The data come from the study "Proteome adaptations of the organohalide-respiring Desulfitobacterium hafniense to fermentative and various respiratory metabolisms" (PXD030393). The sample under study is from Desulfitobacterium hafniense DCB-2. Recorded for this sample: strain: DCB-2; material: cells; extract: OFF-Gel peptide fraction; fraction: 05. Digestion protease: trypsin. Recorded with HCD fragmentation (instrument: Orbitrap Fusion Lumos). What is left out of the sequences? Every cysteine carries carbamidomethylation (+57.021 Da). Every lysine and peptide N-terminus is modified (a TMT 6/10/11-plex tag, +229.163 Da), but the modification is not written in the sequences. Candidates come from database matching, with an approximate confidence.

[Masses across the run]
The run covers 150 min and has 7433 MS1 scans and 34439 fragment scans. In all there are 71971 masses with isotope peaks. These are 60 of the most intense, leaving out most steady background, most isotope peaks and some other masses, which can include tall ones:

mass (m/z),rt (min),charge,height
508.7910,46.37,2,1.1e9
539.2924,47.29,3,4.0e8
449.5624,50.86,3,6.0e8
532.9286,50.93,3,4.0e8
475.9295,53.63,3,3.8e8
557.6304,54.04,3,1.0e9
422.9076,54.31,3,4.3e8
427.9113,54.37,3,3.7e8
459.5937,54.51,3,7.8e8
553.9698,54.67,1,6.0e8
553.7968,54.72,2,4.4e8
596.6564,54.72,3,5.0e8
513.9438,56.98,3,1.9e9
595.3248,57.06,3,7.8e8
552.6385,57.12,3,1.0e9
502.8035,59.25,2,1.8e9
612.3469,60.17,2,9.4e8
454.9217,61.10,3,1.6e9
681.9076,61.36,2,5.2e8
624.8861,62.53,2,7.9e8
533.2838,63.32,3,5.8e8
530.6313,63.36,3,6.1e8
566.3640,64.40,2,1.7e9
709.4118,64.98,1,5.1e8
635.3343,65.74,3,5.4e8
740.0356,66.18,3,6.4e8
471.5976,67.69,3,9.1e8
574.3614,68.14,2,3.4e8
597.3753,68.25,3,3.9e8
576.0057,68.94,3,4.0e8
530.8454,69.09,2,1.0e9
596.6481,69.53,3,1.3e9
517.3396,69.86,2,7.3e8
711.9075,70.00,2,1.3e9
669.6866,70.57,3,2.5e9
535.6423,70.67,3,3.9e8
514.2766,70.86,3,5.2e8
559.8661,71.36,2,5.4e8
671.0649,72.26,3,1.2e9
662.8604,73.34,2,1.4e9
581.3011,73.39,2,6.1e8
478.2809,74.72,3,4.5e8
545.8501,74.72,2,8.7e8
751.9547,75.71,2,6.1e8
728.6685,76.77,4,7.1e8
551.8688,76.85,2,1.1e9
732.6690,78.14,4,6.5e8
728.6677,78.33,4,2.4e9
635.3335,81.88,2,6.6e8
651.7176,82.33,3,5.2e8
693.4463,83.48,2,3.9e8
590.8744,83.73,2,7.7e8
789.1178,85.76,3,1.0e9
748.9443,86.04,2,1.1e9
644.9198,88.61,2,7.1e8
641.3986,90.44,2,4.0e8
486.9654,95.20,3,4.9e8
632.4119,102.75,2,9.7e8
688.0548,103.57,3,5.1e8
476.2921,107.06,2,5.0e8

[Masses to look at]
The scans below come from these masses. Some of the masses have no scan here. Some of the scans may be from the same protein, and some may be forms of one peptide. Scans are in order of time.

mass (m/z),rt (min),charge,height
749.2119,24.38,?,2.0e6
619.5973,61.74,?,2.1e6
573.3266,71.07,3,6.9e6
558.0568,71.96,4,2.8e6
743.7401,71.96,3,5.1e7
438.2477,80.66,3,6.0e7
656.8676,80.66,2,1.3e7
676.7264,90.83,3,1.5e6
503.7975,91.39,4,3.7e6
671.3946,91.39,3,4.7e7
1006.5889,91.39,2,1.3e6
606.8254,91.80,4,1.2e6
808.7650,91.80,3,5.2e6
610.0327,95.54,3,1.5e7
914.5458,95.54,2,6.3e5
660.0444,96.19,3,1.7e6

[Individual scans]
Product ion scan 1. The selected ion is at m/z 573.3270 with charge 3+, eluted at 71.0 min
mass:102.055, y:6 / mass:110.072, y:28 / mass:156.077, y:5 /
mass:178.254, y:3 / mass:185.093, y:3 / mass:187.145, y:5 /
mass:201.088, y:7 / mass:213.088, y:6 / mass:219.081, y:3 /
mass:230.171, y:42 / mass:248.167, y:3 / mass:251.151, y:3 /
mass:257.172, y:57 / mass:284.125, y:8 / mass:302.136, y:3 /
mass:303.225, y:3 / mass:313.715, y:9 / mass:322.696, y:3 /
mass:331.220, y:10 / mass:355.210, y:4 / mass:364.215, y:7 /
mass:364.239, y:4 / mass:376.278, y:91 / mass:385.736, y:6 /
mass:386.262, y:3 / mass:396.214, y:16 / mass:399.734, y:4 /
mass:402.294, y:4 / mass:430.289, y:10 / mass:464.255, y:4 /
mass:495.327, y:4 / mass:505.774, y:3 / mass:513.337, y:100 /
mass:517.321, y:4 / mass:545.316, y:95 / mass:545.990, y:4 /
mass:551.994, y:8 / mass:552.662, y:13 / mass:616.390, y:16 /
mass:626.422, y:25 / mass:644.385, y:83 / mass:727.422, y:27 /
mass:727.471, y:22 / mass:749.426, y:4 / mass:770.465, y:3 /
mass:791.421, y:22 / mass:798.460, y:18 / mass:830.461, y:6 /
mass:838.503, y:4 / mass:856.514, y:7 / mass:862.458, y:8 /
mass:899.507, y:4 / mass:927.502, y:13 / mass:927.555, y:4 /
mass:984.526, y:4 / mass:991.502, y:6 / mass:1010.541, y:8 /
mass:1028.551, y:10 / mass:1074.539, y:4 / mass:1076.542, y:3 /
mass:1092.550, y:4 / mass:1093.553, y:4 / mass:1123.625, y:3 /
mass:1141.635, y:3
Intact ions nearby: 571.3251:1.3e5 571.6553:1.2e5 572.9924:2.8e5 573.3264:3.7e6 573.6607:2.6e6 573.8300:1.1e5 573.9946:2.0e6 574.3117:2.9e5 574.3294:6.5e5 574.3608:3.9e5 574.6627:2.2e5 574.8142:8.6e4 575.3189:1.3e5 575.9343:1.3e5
Sequence: TVDVM[Oxidation]AETLHK
P(correct): 0.99
Lower-ranked matches: nothing close
Protein: Riboflavin synthase (Dhaf_2809, B8FXB4)
Explained peaks: 102.055 [immonium E], 110.072 [immonium H], 201.088 [internal AE], 219.081 [internal M[Oxidation]A], 230.171 [whole tag], 251.151 [internal LH], 257.172 [y2^2], 284.125 [internal AET-H2O], 302.136 [internal AET], 303.225 [a1], 313.715 [y3^2], 331.220 [b1], 364.239 [y4^2], 376.278 [y1], 402.294 [a2], 430.289 [b2], 495.327 [y2-H2O], 513.337 [y2], 517.321 [a3], 545.316 [b3], 551.994 [p-CH4SO^3], 616.390 [a4], 626.422 [y3], 644.385 [b4], 727.422 [b5-CH4SO], 727.471 [y4], 791.421 [b5], 798.460 [b6-CH4SO], 838.503 [y5-H2O], 856.514 [y5], 862.458 [b6], 927.502 [b7-CH4SO], 927.555 [y6], 991.502 [b7], 1028.551 [b8-CH4SO], 1074.539 [b8-H2O], 1092.550 [b8], 1093.553 [b8 iso1], 1141.635 [b9-CH4SO]

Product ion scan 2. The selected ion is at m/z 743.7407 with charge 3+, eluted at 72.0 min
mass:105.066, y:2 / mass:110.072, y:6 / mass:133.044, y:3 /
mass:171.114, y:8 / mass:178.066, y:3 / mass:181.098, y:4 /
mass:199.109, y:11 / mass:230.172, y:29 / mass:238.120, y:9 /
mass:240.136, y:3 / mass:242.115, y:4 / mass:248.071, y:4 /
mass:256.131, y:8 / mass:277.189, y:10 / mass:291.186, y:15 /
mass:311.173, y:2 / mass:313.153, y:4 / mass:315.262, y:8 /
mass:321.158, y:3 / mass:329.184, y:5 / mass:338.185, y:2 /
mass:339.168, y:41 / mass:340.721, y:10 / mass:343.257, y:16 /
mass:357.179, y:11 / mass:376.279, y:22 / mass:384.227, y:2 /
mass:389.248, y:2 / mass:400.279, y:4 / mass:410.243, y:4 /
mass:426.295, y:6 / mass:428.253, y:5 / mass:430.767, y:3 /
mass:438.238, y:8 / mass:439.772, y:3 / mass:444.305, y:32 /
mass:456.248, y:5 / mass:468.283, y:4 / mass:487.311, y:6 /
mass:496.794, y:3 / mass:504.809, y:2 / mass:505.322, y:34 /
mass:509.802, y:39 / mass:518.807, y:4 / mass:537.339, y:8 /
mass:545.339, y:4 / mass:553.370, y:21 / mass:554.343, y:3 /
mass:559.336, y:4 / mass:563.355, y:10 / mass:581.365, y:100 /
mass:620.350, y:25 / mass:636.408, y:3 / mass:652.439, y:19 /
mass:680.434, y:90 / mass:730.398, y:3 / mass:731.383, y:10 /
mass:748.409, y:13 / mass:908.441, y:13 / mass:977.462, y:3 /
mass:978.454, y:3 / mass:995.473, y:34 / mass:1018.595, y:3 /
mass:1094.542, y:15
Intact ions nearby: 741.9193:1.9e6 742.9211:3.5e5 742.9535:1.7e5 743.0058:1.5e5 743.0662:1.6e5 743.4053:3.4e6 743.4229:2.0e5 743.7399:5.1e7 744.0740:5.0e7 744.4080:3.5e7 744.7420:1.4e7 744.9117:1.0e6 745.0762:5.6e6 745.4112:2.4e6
Sequence: ITHVPTGTVVSCQDEK
P(correct): 0.99
Lower-ranked matches: nothing close
Protein: Peptide chain release factor 1 (prfA, B8FZ76)
Explained peaks: 110.072 [immonium H], 133.044 [immonium C(cam)], 171.114 [internal PT-CO], 181.098 [internal PT-H2O], 199.109 [internal PT], 230.172 [whole tag], 238.120 [internal PTG-H2O], 248.071 [internal SC], 256.131 [internal PTG], 291.186 [b3^2], 315.262 [a1], 338.185 [internal THV], 340.721 [b4^2], 343.257 [b1], 357.179 [internal PTGT], 376.279 [y1], 389.248 [b5^2], 426.295 [b2-H2O], 430.767 [b6-H2O^2], 439.772 [b6^2], 444.305 [b2], 456.248 [internal PTGTV], 468.283 [b7^2], 487.311 [y2-H2O], 505.322 [y2], 509.802 [b8-H2O^2], 518.807 [b8^2], 553.370 [a3], 559.336 [b9-H2O^2], 563.355 [b3-H2O], 581.365 [b3], 620.350 [y3], 652.439 [a4], 680.434 [b4], 730.398 [y4-H2O], 731.383 [y4-NH3], 748.409 [y4], 908.441 [y5], 977.462 [y6-H2O], 978.454 [y6-NH3], 995.473 [y6], 1018.595 [b8-H2O], 1094.542 [y7]

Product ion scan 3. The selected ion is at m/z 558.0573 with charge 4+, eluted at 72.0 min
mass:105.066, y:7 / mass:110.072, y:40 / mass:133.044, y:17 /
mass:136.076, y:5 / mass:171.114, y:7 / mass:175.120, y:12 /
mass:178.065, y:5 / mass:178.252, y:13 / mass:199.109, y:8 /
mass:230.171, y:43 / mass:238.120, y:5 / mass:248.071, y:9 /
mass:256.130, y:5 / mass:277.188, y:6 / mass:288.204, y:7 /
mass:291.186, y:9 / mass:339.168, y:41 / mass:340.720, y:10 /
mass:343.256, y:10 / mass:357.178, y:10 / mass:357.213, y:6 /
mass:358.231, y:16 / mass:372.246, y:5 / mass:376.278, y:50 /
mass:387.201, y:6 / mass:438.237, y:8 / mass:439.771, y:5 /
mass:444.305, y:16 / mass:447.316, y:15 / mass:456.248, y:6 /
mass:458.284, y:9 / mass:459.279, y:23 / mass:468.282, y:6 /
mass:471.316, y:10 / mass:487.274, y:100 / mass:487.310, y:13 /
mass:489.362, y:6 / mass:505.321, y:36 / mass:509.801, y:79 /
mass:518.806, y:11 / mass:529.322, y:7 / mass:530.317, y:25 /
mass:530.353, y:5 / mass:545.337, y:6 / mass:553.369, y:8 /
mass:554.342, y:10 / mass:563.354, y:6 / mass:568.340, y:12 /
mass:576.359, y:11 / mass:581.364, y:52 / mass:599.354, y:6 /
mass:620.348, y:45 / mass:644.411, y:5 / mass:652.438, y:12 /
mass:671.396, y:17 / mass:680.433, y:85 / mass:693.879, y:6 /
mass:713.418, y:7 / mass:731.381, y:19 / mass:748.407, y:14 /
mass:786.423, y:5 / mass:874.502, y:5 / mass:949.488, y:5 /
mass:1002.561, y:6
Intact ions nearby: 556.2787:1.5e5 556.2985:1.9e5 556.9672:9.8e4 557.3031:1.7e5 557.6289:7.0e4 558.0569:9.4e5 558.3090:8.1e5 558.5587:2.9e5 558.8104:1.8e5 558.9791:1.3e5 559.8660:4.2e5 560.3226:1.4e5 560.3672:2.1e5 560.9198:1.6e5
Same neutral mass as scan 2, at another charge and at about the same time. The peaks in common include scan 2's b4^2, b6^2, b7^2, b8^2, y1, y2, y3 and y4.
Sequence: ITHVPTGTVVSCQDEK
P(correct): 0.99
Lower-ranked matches: nothing close
Protein: Peptide chain release factor 1 (prfA, B8FZ76)
Explained peaks: 110.072 [immonium H], 133.044 [immonium C(cam)], 171.114 [internal PT-CO], 199.109 [internal PT], 230.171 [whole tag], 238.120 [internal PTG-H2O], 248.071 [internal SC], 256.130 [internal PTG], 291.186 [b3^2], 340.720 [b4^2], 343.256 [b1], 357.178 [internal PTGT], 357.213 [internal GTVV], 376.278 [y1], 439.771 [b6^2], 444.305 [b2], 456.248 [internal PTGTV], 459.279 [b7-H2O^2], 468.282 [b7^2], 487.310 [y2-H2O], 505.321 [y2], 509.801 [b8-H2O^2], 518.806 [b8^2], 553.369 [a3], 563.354 [b3-H2O], 568.340 [b9^2], 581.364 [b3], 620.348 [y3], 652.438 [a4], 680.433 [b4], 731.381 [y4-NH3], 748.407 [y4]

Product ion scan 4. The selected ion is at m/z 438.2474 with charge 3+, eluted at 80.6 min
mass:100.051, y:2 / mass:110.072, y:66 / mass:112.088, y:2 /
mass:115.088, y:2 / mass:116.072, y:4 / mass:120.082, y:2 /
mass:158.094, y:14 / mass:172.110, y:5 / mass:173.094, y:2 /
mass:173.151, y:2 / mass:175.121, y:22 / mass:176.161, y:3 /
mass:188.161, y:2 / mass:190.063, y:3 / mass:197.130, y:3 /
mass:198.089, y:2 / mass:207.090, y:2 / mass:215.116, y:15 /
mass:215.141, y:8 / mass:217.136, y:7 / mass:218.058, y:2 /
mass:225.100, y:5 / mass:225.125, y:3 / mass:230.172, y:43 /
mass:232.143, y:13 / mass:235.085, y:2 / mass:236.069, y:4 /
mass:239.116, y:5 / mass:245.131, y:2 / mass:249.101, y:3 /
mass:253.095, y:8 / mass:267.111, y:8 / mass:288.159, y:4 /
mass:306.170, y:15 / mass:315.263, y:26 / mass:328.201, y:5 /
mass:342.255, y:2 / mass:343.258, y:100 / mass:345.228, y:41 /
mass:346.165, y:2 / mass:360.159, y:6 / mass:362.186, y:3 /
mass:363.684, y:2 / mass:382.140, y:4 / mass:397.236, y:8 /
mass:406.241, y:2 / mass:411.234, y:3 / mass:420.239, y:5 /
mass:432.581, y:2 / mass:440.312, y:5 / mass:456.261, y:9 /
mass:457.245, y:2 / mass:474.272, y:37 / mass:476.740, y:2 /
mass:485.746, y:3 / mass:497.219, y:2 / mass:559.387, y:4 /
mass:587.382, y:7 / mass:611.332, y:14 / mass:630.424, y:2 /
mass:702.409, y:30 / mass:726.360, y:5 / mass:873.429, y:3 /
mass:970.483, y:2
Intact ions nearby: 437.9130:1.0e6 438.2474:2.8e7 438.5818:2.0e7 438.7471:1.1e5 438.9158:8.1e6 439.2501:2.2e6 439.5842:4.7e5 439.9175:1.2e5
Sequence: LPFDHELGR
P(correct): 0.99
Lower-ranked matches: nothing close
Protein: 4Fe-4S ferredoxin iron-sulfur binding domain protein (Dhaf_1983, B8FRA8)
Explained peaks: 110.072 [immonium H], 112.088 [immonium R-NH3], 120.082 [immonium F], 158.094 [y1-NH3], 175.121 [y1], 215.116 [y2-NH3], 217.136 [internal PF-CO], 225.100 [internal DH-CO], 230.172 [whole tag], 232.143 [y2], 239.116 [internal HE-CO], 245.131 [internal PF], 249.101 [internal HE-H2O], 253.095 [internal DH], 267.111 [internal HE], 306.170 [y5^2], 315.263 [a1], 328.201 [y3-NH3], 343.258 [b1], 345.228 [y3], 360.159 [internal PFD], 363.684 [y6^2], 382.140 [internal DHE], 411.234 [b5-H2O^2], 420.239 [b5^2], 440.312 [b2], 456.261 [y4-H2O], 457.245 [y4-NH3], 474.272 [y4], 476.740 [y8-H2O^2], 485.746 [y8^2], 497.219 [internal PFDH], 559.387 [a3], 587.382 [b3], 611.332 [y5], 702.409 [b4], 726.360 [y6], 873.429 [y7], 970.483 [y8]

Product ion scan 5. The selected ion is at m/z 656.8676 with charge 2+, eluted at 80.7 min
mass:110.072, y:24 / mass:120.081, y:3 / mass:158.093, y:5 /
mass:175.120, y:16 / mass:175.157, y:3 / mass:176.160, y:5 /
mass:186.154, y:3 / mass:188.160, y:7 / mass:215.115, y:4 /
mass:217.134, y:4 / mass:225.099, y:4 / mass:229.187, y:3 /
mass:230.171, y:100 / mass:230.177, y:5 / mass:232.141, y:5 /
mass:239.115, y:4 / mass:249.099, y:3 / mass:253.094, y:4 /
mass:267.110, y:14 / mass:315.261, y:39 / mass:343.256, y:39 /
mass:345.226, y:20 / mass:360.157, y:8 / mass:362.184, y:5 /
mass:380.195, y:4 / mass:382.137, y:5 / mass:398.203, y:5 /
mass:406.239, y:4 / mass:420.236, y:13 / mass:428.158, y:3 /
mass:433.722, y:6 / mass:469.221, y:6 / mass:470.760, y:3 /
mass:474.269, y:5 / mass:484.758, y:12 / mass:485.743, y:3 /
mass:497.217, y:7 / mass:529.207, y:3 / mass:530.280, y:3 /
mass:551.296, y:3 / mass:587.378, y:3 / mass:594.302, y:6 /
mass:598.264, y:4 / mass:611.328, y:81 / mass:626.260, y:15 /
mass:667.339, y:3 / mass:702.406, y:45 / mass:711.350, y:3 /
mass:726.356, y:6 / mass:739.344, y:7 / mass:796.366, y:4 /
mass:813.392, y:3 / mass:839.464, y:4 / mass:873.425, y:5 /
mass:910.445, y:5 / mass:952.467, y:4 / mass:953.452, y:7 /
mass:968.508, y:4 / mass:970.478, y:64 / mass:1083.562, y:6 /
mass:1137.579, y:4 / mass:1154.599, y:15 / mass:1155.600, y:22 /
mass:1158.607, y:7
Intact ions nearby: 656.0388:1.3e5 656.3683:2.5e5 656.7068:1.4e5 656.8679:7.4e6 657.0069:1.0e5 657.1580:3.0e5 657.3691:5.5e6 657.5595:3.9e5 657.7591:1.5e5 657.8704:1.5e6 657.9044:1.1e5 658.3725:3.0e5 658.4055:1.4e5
The same neutral mass as scan 4, in a different charge state and at about the same time. The peaks in common include that scan's y2, y3, y4, y5, y6, y7, y8 and y8^2.
Sequence: LPFDHELGR
P(correct): 0.99
Lower-ranked matches: nothing close
Protein: 4Fe-4S ferredoxin iron-sulfur binding domain protein (Dhaf_1983, B8FRA8)
Explained peaks: 110.072 [immonium H], 120.081 [immonium F], 158.093 [y1-NH3], 175.120 [y1], 215.115 [y2-NH3], 225.099 [internal DH-CO], 230.171 [whole tag], 232.141 [y2], 239.115 [internal HE-CO], 249.099 [internal HE-H2O], 253.094 [internal DH], 267.110 [internal HE], 315.261 [a1], 343.256 [b1], 345.226 [y3], 360.157 [internal PFD], 362.184 [internal HEL-H2O], 380.195 [internal HEL], 382.137 [internal DHE], 420.236 [b5^2], 474.269 [y4], 484.758 [b6^2], 485.743 [y8^2], 497.217 [internal PFDH], 529.207 [internal FDHE], 587.378 [b3], 594.302 [y5-NH3], 611.328 [y5], 626.260 [internal PFDHE], 702.406 [b4], 726.356 [y6], 739.344 [internal PFDHEL], 839.464 [b5], 873.425 [y7], 952.467 [y8-H2O], 953.452 [y8-NH3], 968.508 [b6], 970.478 [y8]

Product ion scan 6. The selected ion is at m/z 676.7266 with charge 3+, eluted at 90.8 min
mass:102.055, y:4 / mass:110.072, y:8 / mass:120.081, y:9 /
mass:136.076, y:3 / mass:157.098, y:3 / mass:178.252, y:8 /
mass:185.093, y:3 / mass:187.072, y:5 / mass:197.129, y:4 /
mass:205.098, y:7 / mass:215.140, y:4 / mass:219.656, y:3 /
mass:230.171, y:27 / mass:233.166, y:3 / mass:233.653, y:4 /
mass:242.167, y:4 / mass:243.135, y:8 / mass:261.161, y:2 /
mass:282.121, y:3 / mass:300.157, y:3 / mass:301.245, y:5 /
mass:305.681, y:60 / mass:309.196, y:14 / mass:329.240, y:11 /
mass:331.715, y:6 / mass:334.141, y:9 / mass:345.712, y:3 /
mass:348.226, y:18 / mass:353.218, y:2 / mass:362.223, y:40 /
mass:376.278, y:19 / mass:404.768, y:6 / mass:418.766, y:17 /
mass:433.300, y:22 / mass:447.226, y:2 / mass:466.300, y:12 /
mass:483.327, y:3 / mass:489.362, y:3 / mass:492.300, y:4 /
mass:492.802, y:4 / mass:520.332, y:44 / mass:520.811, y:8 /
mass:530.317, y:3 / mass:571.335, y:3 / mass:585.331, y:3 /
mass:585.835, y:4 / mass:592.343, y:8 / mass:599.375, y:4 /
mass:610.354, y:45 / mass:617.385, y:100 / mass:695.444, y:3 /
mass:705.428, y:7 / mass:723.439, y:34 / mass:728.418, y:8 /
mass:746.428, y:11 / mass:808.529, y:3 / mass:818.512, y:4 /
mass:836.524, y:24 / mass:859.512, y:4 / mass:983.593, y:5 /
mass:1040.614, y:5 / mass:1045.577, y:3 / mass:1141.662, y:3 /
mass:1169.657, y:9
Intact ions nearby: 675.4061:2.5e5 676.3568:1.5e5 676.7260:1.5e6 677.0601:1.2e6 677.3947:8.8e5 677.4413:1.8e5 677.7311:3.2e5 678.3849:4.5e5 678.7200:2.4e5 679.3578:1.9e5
Sequence: unidentified

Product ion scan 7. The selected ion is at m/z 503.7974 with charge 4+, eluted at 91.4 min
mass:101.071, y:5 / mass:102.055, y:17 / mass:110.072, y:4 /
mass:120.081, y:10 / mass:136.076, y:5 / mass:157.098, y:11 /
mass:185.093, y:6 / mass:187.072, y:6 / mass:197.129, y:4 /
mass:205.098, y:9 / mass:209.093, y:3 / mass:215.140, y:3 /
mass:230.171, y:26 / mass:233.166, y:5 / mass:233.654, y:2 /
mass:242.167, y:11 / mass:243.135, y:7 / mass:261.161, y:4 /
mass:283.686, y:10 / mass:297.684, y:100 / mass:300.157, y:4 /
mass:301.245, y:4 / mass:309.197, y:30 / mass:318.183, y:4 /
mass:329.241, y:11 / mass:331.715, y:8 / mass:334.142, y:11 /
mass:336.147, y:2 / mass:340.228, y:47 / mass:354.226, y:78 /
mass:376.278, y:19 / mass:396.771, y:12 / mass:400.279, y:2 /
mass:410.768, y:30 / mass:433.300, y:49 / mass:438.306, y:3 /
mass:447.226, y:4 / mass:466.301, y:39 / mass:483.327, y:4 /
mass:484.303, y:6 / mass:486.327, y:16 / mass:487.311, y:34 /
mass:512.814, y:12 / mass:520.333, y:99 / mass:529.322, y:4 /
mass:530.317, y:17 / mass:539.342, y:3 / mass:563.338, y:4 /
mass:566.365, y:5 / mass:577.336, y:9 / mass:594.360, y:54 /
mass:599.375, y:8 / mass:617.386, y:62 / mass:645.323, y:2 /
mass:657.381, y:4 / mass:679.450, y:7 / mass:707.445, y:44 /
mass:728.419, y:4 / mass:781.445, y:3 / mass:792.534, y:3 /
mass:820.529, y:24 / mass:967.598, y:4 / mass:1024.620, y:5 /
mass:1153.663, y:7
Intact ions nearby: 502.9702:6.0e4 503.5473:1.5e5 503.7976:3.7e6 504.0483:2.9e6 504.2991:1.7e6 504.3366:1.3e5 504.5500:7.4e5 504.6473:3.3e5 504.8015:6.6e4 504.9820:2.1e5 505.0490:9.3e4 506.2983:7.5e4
Sequence: VHQIIFGELEPSGK
P(correct): 0.99
Lower-ranked matches: nothing close
Protein: 2-dehydropantoate 2-reductase (Dhaf_0294, B8G0U3)
Explained peaks: 101.071 [immonium Q], 102.055 [immonium E], 110.072 [immonium H], 120.081 [immonium F], 157.098 [internal PS-CO], 185.093 [internal PS], 187.072 [internal GE], 205.098 [internal FG], 215.140 [internal EL-CO], 230.171 [whole tag], 233.166 [internal IF-CO], 233.654 [b2^2], 243.135 [internal EL], 261.161 [internal IF], 297.684 [b3^2], 300.157 [internal GEL], 301.245 [a1], 309.197 [y4^2], 318.183 [internal IFG], 329.241 [b1], 334.142 [internal FGE], 354.226 [b4^2], 376.278 [y1], 410.768 [b5^2], 433.300 [y2], 438.306 [a2], 447.226 [internal IFGE], 466.301 [b2], 484.303 [b6^2], 512.814 [b7^2], 520.333 [y3], 566.365 [a3], 577.336 [b8^2], 594.360 [b3], 599.375 [y4-H2O], 617.386 [y4], 679.450 [a4], 707.445 [b4], 728.419 [y5-H2O], 792.534 [a5], 820.529 [b5], 967.598 [b6], 1024.620 [b7], 1153.663 [b8]

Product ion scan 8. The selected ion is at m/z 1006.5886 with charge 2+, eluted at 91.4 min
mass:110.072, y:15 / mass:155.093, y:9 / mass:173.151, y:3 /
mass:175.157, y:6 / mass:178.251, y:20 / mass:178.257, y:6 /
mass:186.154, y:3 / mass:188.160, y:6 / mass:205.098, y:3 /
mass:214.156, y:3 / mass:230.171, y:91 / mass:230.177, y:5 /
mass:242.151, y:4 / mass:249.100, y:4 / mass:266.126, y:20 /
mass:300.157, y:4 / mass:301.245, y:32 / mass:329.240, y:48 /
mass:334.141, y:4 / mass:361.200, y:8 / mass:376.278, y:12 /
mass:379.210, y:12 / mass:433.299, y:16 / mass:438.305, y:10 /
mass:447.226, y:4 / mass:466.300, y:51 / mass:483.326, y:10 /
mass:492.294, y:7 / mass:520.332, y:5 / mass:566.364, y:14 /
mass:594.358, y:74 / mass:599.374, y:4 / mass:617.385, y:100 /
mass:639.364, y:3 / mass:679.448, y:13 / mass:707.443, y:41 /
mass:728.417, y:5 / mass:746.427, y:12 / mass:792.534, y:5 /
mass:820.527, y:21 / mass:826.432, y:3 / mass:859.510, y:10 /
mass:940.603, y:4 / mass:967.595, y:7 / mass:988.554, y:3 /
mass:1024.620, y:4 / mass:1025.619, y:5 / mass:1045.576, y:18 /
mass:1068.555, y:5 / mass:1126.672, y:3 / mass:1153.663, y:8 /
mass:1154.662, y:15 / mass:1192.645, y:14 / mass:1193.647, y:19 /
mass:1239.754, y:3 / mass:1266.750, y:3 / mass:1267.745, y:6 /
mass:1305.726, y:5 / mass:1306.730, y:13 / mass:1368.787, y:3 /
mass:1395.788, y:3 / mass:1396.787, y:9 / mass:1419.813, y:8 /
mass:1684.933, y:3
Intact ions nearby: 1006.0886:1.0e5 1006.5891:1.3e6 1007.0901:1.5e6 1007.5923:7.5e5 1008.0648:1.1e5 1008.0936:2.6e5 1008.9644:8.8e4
The same neutral mass as scan 7, at another charge and at about the same time. The peaks in common include that scan's b5, b6, b7, b8, y1, y2, y3 and y4.
Sequence: VHQIIFGELEPSGK
P(correct): 0.99
Lower-ranked matches: nothing close
Protein: 2-dehydropantoate 2-reductase (Dhaf_0294, B8G0U3)
Explained peaks: 110.072 [immonium H], 205.098 [internal FG], 214.156 [internal QI-CO], 230.171 [whole tag], 242.151 [internal QI], 266.126 [internal HQ], 300.157 [internal GEL], 301.245 [a1], 329.240 [b1], 334.141 [internal FGE], 376.278 [y1], 379.210 [internal HQI], 433.299 [y2], 438.305 [a2], 447.226 [internal IFGE], 466.300 [b2], 492.294 [internal HQII], 520.332 [y3], 566.364 [a3], 594.358 [b3], 599.374 [y4-H2O], 617.385 [y4], 679.448 [a4], 707.443 [b4], 728.417 [y5-H2O], 746.427 [y5], 792.534 [a5], 820.527 [b5], 859.510 [y6], 967.595 [b6], 988.554 [y7], 1024.620 [b7], 1045.576 [y8], 1153.663 [b8], 1192.645 [y9], 1193.647 [y9 iso1], 1266.750 [b9], 1305.726 [y10], 1395.788 [b10]

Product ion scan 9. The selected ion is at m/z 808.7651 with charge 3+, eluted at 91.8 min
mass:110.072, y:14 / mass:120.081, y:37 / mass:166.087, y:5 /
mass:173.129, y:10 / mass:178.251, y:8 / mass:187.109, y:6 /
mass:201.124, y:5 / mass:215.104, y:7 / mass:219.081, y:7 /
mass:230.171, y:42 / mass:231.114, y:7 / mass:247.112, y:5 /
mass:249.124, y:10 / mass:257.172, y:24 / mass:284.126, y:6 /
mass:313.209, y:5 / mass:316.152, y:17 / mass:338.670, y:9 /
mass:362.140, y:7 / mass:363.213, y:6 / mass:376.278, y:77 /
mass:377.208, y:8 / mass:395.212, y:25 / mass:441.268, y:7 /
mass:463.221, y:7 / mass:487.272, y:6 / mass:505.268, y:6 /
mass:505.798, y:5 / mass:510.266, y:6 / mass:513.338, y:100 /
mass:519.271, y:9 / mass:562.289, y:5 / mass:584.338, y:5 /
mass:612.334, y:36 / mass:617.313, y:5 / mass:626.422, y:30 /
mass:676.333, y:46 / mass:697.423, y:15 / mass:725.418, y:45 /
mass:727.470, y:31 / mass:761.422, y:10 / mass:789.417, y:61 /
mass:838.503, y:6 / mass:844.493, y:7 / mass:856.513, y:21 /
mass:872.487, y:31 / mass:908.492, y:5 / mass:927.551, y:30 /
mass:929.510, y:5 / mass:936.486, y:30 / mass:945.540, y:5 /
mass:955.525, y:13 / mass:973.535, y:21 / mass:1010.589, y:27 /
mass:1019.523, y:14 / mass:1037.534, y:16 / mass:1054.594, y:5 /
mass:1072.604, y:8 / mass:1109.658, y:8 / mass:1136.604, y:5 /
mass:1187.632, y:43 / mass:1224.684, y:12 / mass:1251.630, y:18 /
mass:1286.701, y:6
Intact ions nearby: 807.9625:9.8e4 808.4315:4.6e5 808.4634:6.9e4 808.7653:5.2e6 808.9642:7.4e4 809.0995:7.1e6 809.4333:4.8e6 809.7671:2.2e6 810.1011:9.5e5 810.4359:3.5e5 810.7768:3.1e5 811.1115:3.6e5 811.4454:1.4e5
Compared with scan 1, the neutral mass is about 706.31 Da heavier. Shared peaks include scan 1's y1, y2, y2^2, y3, y4, y5 and y6. Moved by the same mass: that scan's b1 to 1037.534 (b7 here), b2 to 1136.604 (b8 here), b3 to 1251.630 (b9 here).
Sequence: M[Oxidation]QGNLFTVDVM[Oxidation]AETLHK
P(correct): 0.99
Lower-ranked matches: nothing close
Protein: Riboflavin synthase (Dhaf_2809, B8FXB4)
Explained peaks: 110.072 [immonium H], 120.081 [immonium F], 173.129 [internal TV-CO], 187.109 [internal VD-CO], 201.124 [internal TV], 215.104 [internal VD], 219.081 [internal M[Oxidation]A], 230.171 [whole tag], 231.114 [internal FT-H2O], 247.112 [internal VM[Oxidation]], 249.124 [internal FT], 257.172 [y2^2], 316.152 [internal TVD], 362.140 [internal DVM[Oxidation]], 376.278 [y1], 377.208 [b1], 441.268 [b2-CH4SO], 463.221 [internal FTVD], 505.268 [b2], 513.338 [y2], 562.289 [b3], 612.334 [b4-CH4SO], 626.422 [y3], 676.333 [b4], 725.418 [b5-CH4SO], 727.470 [y4], 761.422 [a5], 789.417 [b5], 838.503 [y5-H2O], 856.513 [y5], 872.487 [b6-CH4SO], 908.492 [a6], 927.551 [y6], 936.486 [b6], 973.535 [b7-CH4SO], 1010.589 [y7-CH4SO], 1019.523 [b7-H2O], 1037.534 [b7], 1072.604 [b8-CH4SO], 1109.658 [y8-CH4SO], 1136.604 [b8], 1187.632 [b9-CH4SO], 1224.684 [y9-CH4SO], 1251.630 [b9], 1286.701 [b10-CH4SO]

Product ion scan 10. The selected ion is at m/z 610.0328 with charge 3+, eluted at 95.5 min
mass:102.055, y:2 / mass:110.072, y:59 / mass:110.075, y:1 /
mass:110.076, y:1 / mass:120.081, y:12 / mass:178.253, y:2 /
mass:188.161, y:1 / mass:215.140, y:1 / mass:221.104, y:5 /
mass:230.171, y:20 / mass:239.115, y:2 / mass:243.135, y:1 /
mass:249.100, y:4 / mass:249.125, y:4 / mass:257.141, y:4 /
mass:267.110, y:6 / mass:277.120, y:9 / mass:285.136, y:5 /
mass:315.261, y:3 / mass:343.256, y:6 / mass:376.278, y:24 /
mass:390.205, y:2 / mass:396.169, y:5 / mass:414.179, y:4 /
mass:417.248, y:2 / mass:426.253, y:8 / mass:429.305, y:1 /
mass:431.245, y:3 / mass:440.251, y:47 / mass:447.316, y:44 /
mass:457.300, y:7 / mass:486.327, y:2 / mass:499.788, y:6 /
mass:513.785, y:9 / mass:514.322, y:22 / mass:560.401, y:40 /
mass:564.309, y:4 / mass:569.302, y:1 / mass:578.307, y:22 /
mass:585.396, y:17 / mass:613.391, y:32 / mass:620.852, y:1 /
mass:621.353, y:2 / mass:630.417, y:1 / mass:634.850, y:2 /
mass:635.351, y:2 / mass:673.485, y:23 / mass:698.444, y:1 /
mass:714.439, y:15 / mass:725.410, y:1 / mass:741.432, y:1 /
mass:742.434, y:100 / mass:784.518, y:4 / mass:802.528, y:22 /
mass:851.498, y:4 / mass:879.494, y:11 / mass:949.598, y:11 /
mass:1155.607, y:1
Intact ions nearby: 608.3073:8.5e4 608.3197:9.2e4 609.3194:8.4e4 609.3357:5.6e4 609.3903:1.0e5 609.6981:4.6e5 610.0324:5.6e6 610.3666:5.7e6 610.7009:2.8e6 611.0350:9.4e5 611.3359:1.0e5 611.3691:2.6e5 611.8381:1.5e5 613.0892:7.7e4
Sequence: LNGVEHFEILAK
P(correct): 0.99
Lower-ranked matches: nothing close
Protein: 2-dehydropantoate 2-reductase (Dhaf_0294, B8G0U3)
Explained peaks: 102.055 [immonium E], 110.072 [immonium H], 120.081 [immonium F], 215.140 [internal EI-CO], 230.171 [whole tag], 239.115 [internal EH-CO], 243.135 [internal EI], 249.100 [internal EH-H2O], 249.125 [internal FE-CO], 257.141 [internal HF-CO], 267.110 [internal EH], 277.120 [internal FE], 285.136 [internal HF], 315.261 [a1], 343.256 [b1], 376.278 [y1], 390.205 [internal FEI], 396.169 [internal EHF-H2O], 414.179 [internal EHF], 429.305 [a2], 431.245 [b6-H2O^2], 440.251 [b6^2], 447.316 [y2], 457.300 [b2], 486.327 [a3], 513.785 [b7^2], 514.322 [b3], 560.401 [y3], 569.302 [b8-H2O^2], 578.307 [b8^2], 585.396 [a4], 613.391 [b4], 634.850 [b9^2], 635.351 [b9^2 iso1], 673.485 [y4], 714.439 [a5], 725.410 [b5-NH3], 742.434 [b5], 784.518 [y5-H2O], 802.528 [y5], 851.498 [a6], 879.494 [b6], 949.598 [y6], 1155.607 [b8]

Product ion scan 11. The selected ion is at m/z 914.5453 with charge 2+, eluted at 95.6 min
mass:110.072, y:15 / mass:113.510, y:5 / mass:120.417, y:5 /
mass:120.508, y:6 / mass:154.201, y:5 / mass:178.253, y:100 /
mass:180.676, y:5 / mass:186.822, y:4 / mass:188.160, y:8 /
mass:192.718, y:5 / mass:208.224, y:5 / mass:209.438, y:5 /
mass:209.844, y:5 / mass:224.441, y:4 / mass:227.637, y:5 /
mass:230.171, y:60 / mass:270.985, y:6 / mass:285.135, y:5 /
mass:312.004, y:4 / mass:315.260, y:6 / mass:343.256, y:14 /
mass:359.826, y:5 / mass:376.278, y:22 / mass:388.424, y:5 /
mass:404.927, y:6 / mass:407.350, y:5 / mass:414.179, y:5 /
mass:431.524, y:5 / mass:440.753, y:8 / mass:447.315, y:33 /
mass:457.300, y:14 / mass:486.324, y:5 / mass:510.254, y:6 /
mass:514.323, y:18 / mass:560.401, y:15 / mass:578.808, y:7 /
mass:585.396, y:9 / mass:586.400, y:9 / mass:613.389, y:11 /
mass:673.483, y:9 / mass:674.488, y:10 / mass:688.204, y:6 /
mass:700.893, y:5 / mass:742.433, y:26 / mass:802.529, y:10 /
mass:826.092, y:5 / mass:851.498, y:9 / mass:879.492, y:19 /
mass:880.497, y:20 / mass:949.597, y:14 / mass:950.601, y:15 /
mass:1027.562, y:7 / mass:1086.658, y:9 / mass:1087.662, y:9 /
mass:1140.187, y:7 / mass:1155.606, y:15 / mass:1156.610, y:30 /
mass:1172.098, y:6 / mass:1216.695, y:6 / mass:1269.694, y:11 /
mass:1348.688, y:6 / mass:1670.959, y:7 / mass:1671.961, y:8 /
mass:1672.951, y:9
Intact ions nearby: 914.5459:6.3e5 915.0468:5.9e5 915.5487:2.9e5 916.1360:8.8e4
The same neutral mass as scan 10, at another charge and at about the same time. The peaks in common include scan 10's b6, b8, y1, y2, y3, y4, y5 and y6.
Sequence: LNGVEHFEILAK
P(correct): 0.99
Lower-ranked matches: nothing close
Protein: 2-dehydropantoate 2-reductase (Dhaf_0294, B8G0U3)
Explained peaks: 110.072 [immonium H], 230.171 [whole tag], 315.260 [a1], 343.256 [b1], 376.278 [y1], 414.179 [internal EHF], 447.315 [y2], 457.300 [b2], 486.324 [a3], 514.323 [b3], 560.401 [y3], 585.396 [a4], 613.389 [b4], 673.483 [y4], 742.433 [b5], 802.529 [y5], 851.498 [a6], 879.492 [b6], 880.497 [b6 iso1], 949.597 [y6], 950.601 [y6 iso1], 1086.658 [y7], 1087.662 [y7 iso1], 1155.606 [b8]

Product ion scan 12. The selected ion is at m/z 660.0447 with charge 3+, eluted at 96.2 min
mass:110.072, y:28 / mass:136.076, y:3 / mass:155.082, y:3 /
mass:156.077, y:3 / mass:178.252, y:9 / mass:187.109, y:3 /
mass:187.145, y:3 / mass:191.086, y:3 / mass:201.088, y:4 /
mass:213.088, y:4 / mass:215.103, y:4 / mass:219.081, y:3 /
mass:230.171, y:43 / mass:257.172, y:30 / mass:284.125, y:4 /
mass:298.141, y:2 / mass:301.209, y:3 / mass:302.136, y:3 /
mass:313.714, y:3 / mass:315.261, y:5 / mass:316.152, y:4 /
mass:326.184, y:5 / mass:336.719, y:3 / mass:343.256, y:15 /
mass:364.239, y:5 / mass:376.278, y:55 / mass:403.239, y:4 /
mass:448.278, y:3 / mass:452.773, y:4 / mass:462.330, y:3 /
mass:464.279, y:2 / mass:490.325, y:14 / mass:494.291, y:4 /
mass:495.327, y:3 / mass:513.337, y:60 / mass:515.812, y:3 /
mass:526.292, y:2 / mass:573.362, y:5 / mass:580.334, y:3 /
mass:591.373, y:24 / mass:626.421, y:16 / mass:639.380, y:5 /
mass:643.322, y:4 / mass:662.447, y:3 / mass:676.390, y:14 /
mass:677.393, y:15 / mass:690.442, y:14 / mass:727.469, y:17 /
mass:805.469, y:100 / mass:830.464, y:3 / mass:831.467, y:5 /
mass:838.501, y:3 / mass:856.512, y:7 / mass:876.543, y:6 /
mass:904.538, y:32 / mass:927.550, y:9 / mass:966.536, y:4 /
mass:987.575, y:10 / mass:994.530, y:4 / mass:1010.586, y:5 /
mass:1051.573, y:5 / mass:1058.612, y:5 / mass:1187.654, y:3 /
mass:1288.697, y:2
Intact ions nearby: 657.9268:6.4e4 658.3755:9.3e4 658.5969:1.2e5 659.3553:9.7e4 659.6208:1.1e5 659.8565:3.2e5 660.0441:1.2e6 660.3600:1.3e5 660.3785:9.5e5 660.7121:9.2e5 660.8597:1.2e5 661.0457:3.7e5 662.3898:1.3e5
Relative to scan 1, the neutral mass is about 260.15 Da heavier. Shared peaks include that scan's y2, y2^2, y3, y3^2, y4, y4^2, y5 and y6. Shifted by that mass: scan 1's b1 to 591.373 (b3 here), b2 to 690.442 (b4 here), b3 to 805.469 (b5 here), b4 to 904.538 (b6 here), b5 to 1051.573 (b7 here).
Sequence: LFTVDVM[Oxidation]AETLHK
P(correct): 0.99
Lower-ranked matches: nothing close
Protein: Riboflavin synthase (Dhaf_2809, B8FXB4)
Explained peaks: 110.072 [immonium H], 187.109 [internal VD-CO], 191.086 [internal M[Oxidation]A-CO], 201.088 [internal AE], 215.103 [internal VD], 219.081 [internal M[Oxidation]A], 230.171 [whole tag], 257.172 [y2^2], 284.125 [internal AET-H2O], 298.141 [internal TVD-H2O], 302.136 [internal AET], 313.714 [y3^2], 315.261 [a1], 316.152 [internal TVD], 343.256 [b1], 364.239 [y4^2], 376.278 [y1], 462.330 [a2], 464.279 [y6^2], 490.325 [b2], 495.327 [y2-H2O], 513.337 [y2], 573.362 [b3-H2O], 591.373 [b3], 626.421 [y3], 662.447 [a4], 690.442 [b4], 727.469 [y4], 805.469 [b5], 838.501 [y5-H2O], 856.512 [y5], 876.543 [a6], 904.538 [b6], 927.550 [y6], 987.575 [b7-CH4SO], 1010.586 [y7-CH4SO], 1051.573 [b7], 1058.612 [b8-CH4SO], 1187.654 [b9-CH4SO], 1288.697 [b10-CH4SO]

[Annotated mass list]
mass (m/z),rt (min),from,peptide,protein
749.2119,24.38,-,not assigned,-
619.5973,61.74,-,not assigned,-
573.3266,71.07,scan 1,TVDVM[Oxidation]AETLHK,Riboflavin synthase (B8FXB4)
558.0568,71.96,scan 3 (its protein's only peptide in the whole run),ITHVPTGTVVSCQDEK,prfA (rests on one peptide)
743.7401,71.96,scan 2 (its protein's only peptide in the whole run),ITHVPTGTVVSCQDEK,prfA (rests on one peptide)
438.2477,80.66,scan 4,LPFDHELGR,4Fe-4S ferredoxin iron-sulfur binding domain protein (B8FRA8)
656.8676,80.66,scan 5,LPFDHELGR,4Fe-4S ferredoxin iron-sulfur binding domain protein (B8FRA8)
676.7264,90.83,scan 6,not assigned,-
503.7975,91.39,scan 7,VHQIIFGELEPSGK,2-dehydropantoate 2-reductase (B8G0U3)
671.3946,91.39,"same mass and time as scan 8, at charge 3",VHQIIFGELEPSGK,2-dehydropantoate 2-reductase (B8G0U3)
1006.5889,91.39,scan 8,VHQIIFGELEPSGK,2-dehydropantoate 2-reductase (B8G0U3)
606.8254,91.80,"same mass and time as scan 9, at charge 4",M[Oxidation]QGNLFTVDVM[Oxidation]AETLHK,Riboflavin synthase (B8FXB4)
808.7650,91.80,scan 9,M[Oxidation]QGNLFTVDVM[Oxidation]AETLHK,Riboflavin synthase (B8FXB4)
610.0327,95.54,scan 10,LNGVEHFEILAK,2-dehydropantoate 2-reductase (B8G0U3)
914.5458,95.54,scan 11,LNGVEHFEILAK,2-dehydropantoate 2-reductase (B8G0U3)
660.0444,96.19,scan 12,LFTVDVM[Oxidation]AETLHK,Riboflavin synthase (B8FXB4)

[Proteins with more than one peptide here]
- Scans 1, 9 and 12: 3 peptides of Riboflavin synthase (Dhaf_2809, B8FXB4). These scans cover residues 53-69 of its 214 residues.
- Scans 7, 8, 10 and 11: 2 peptides of 2-dehydropantoate 2-reductase (Dhaf_0294, B8G0U3). These scans cover residues 102-113 and 143-156 of its 307 residues.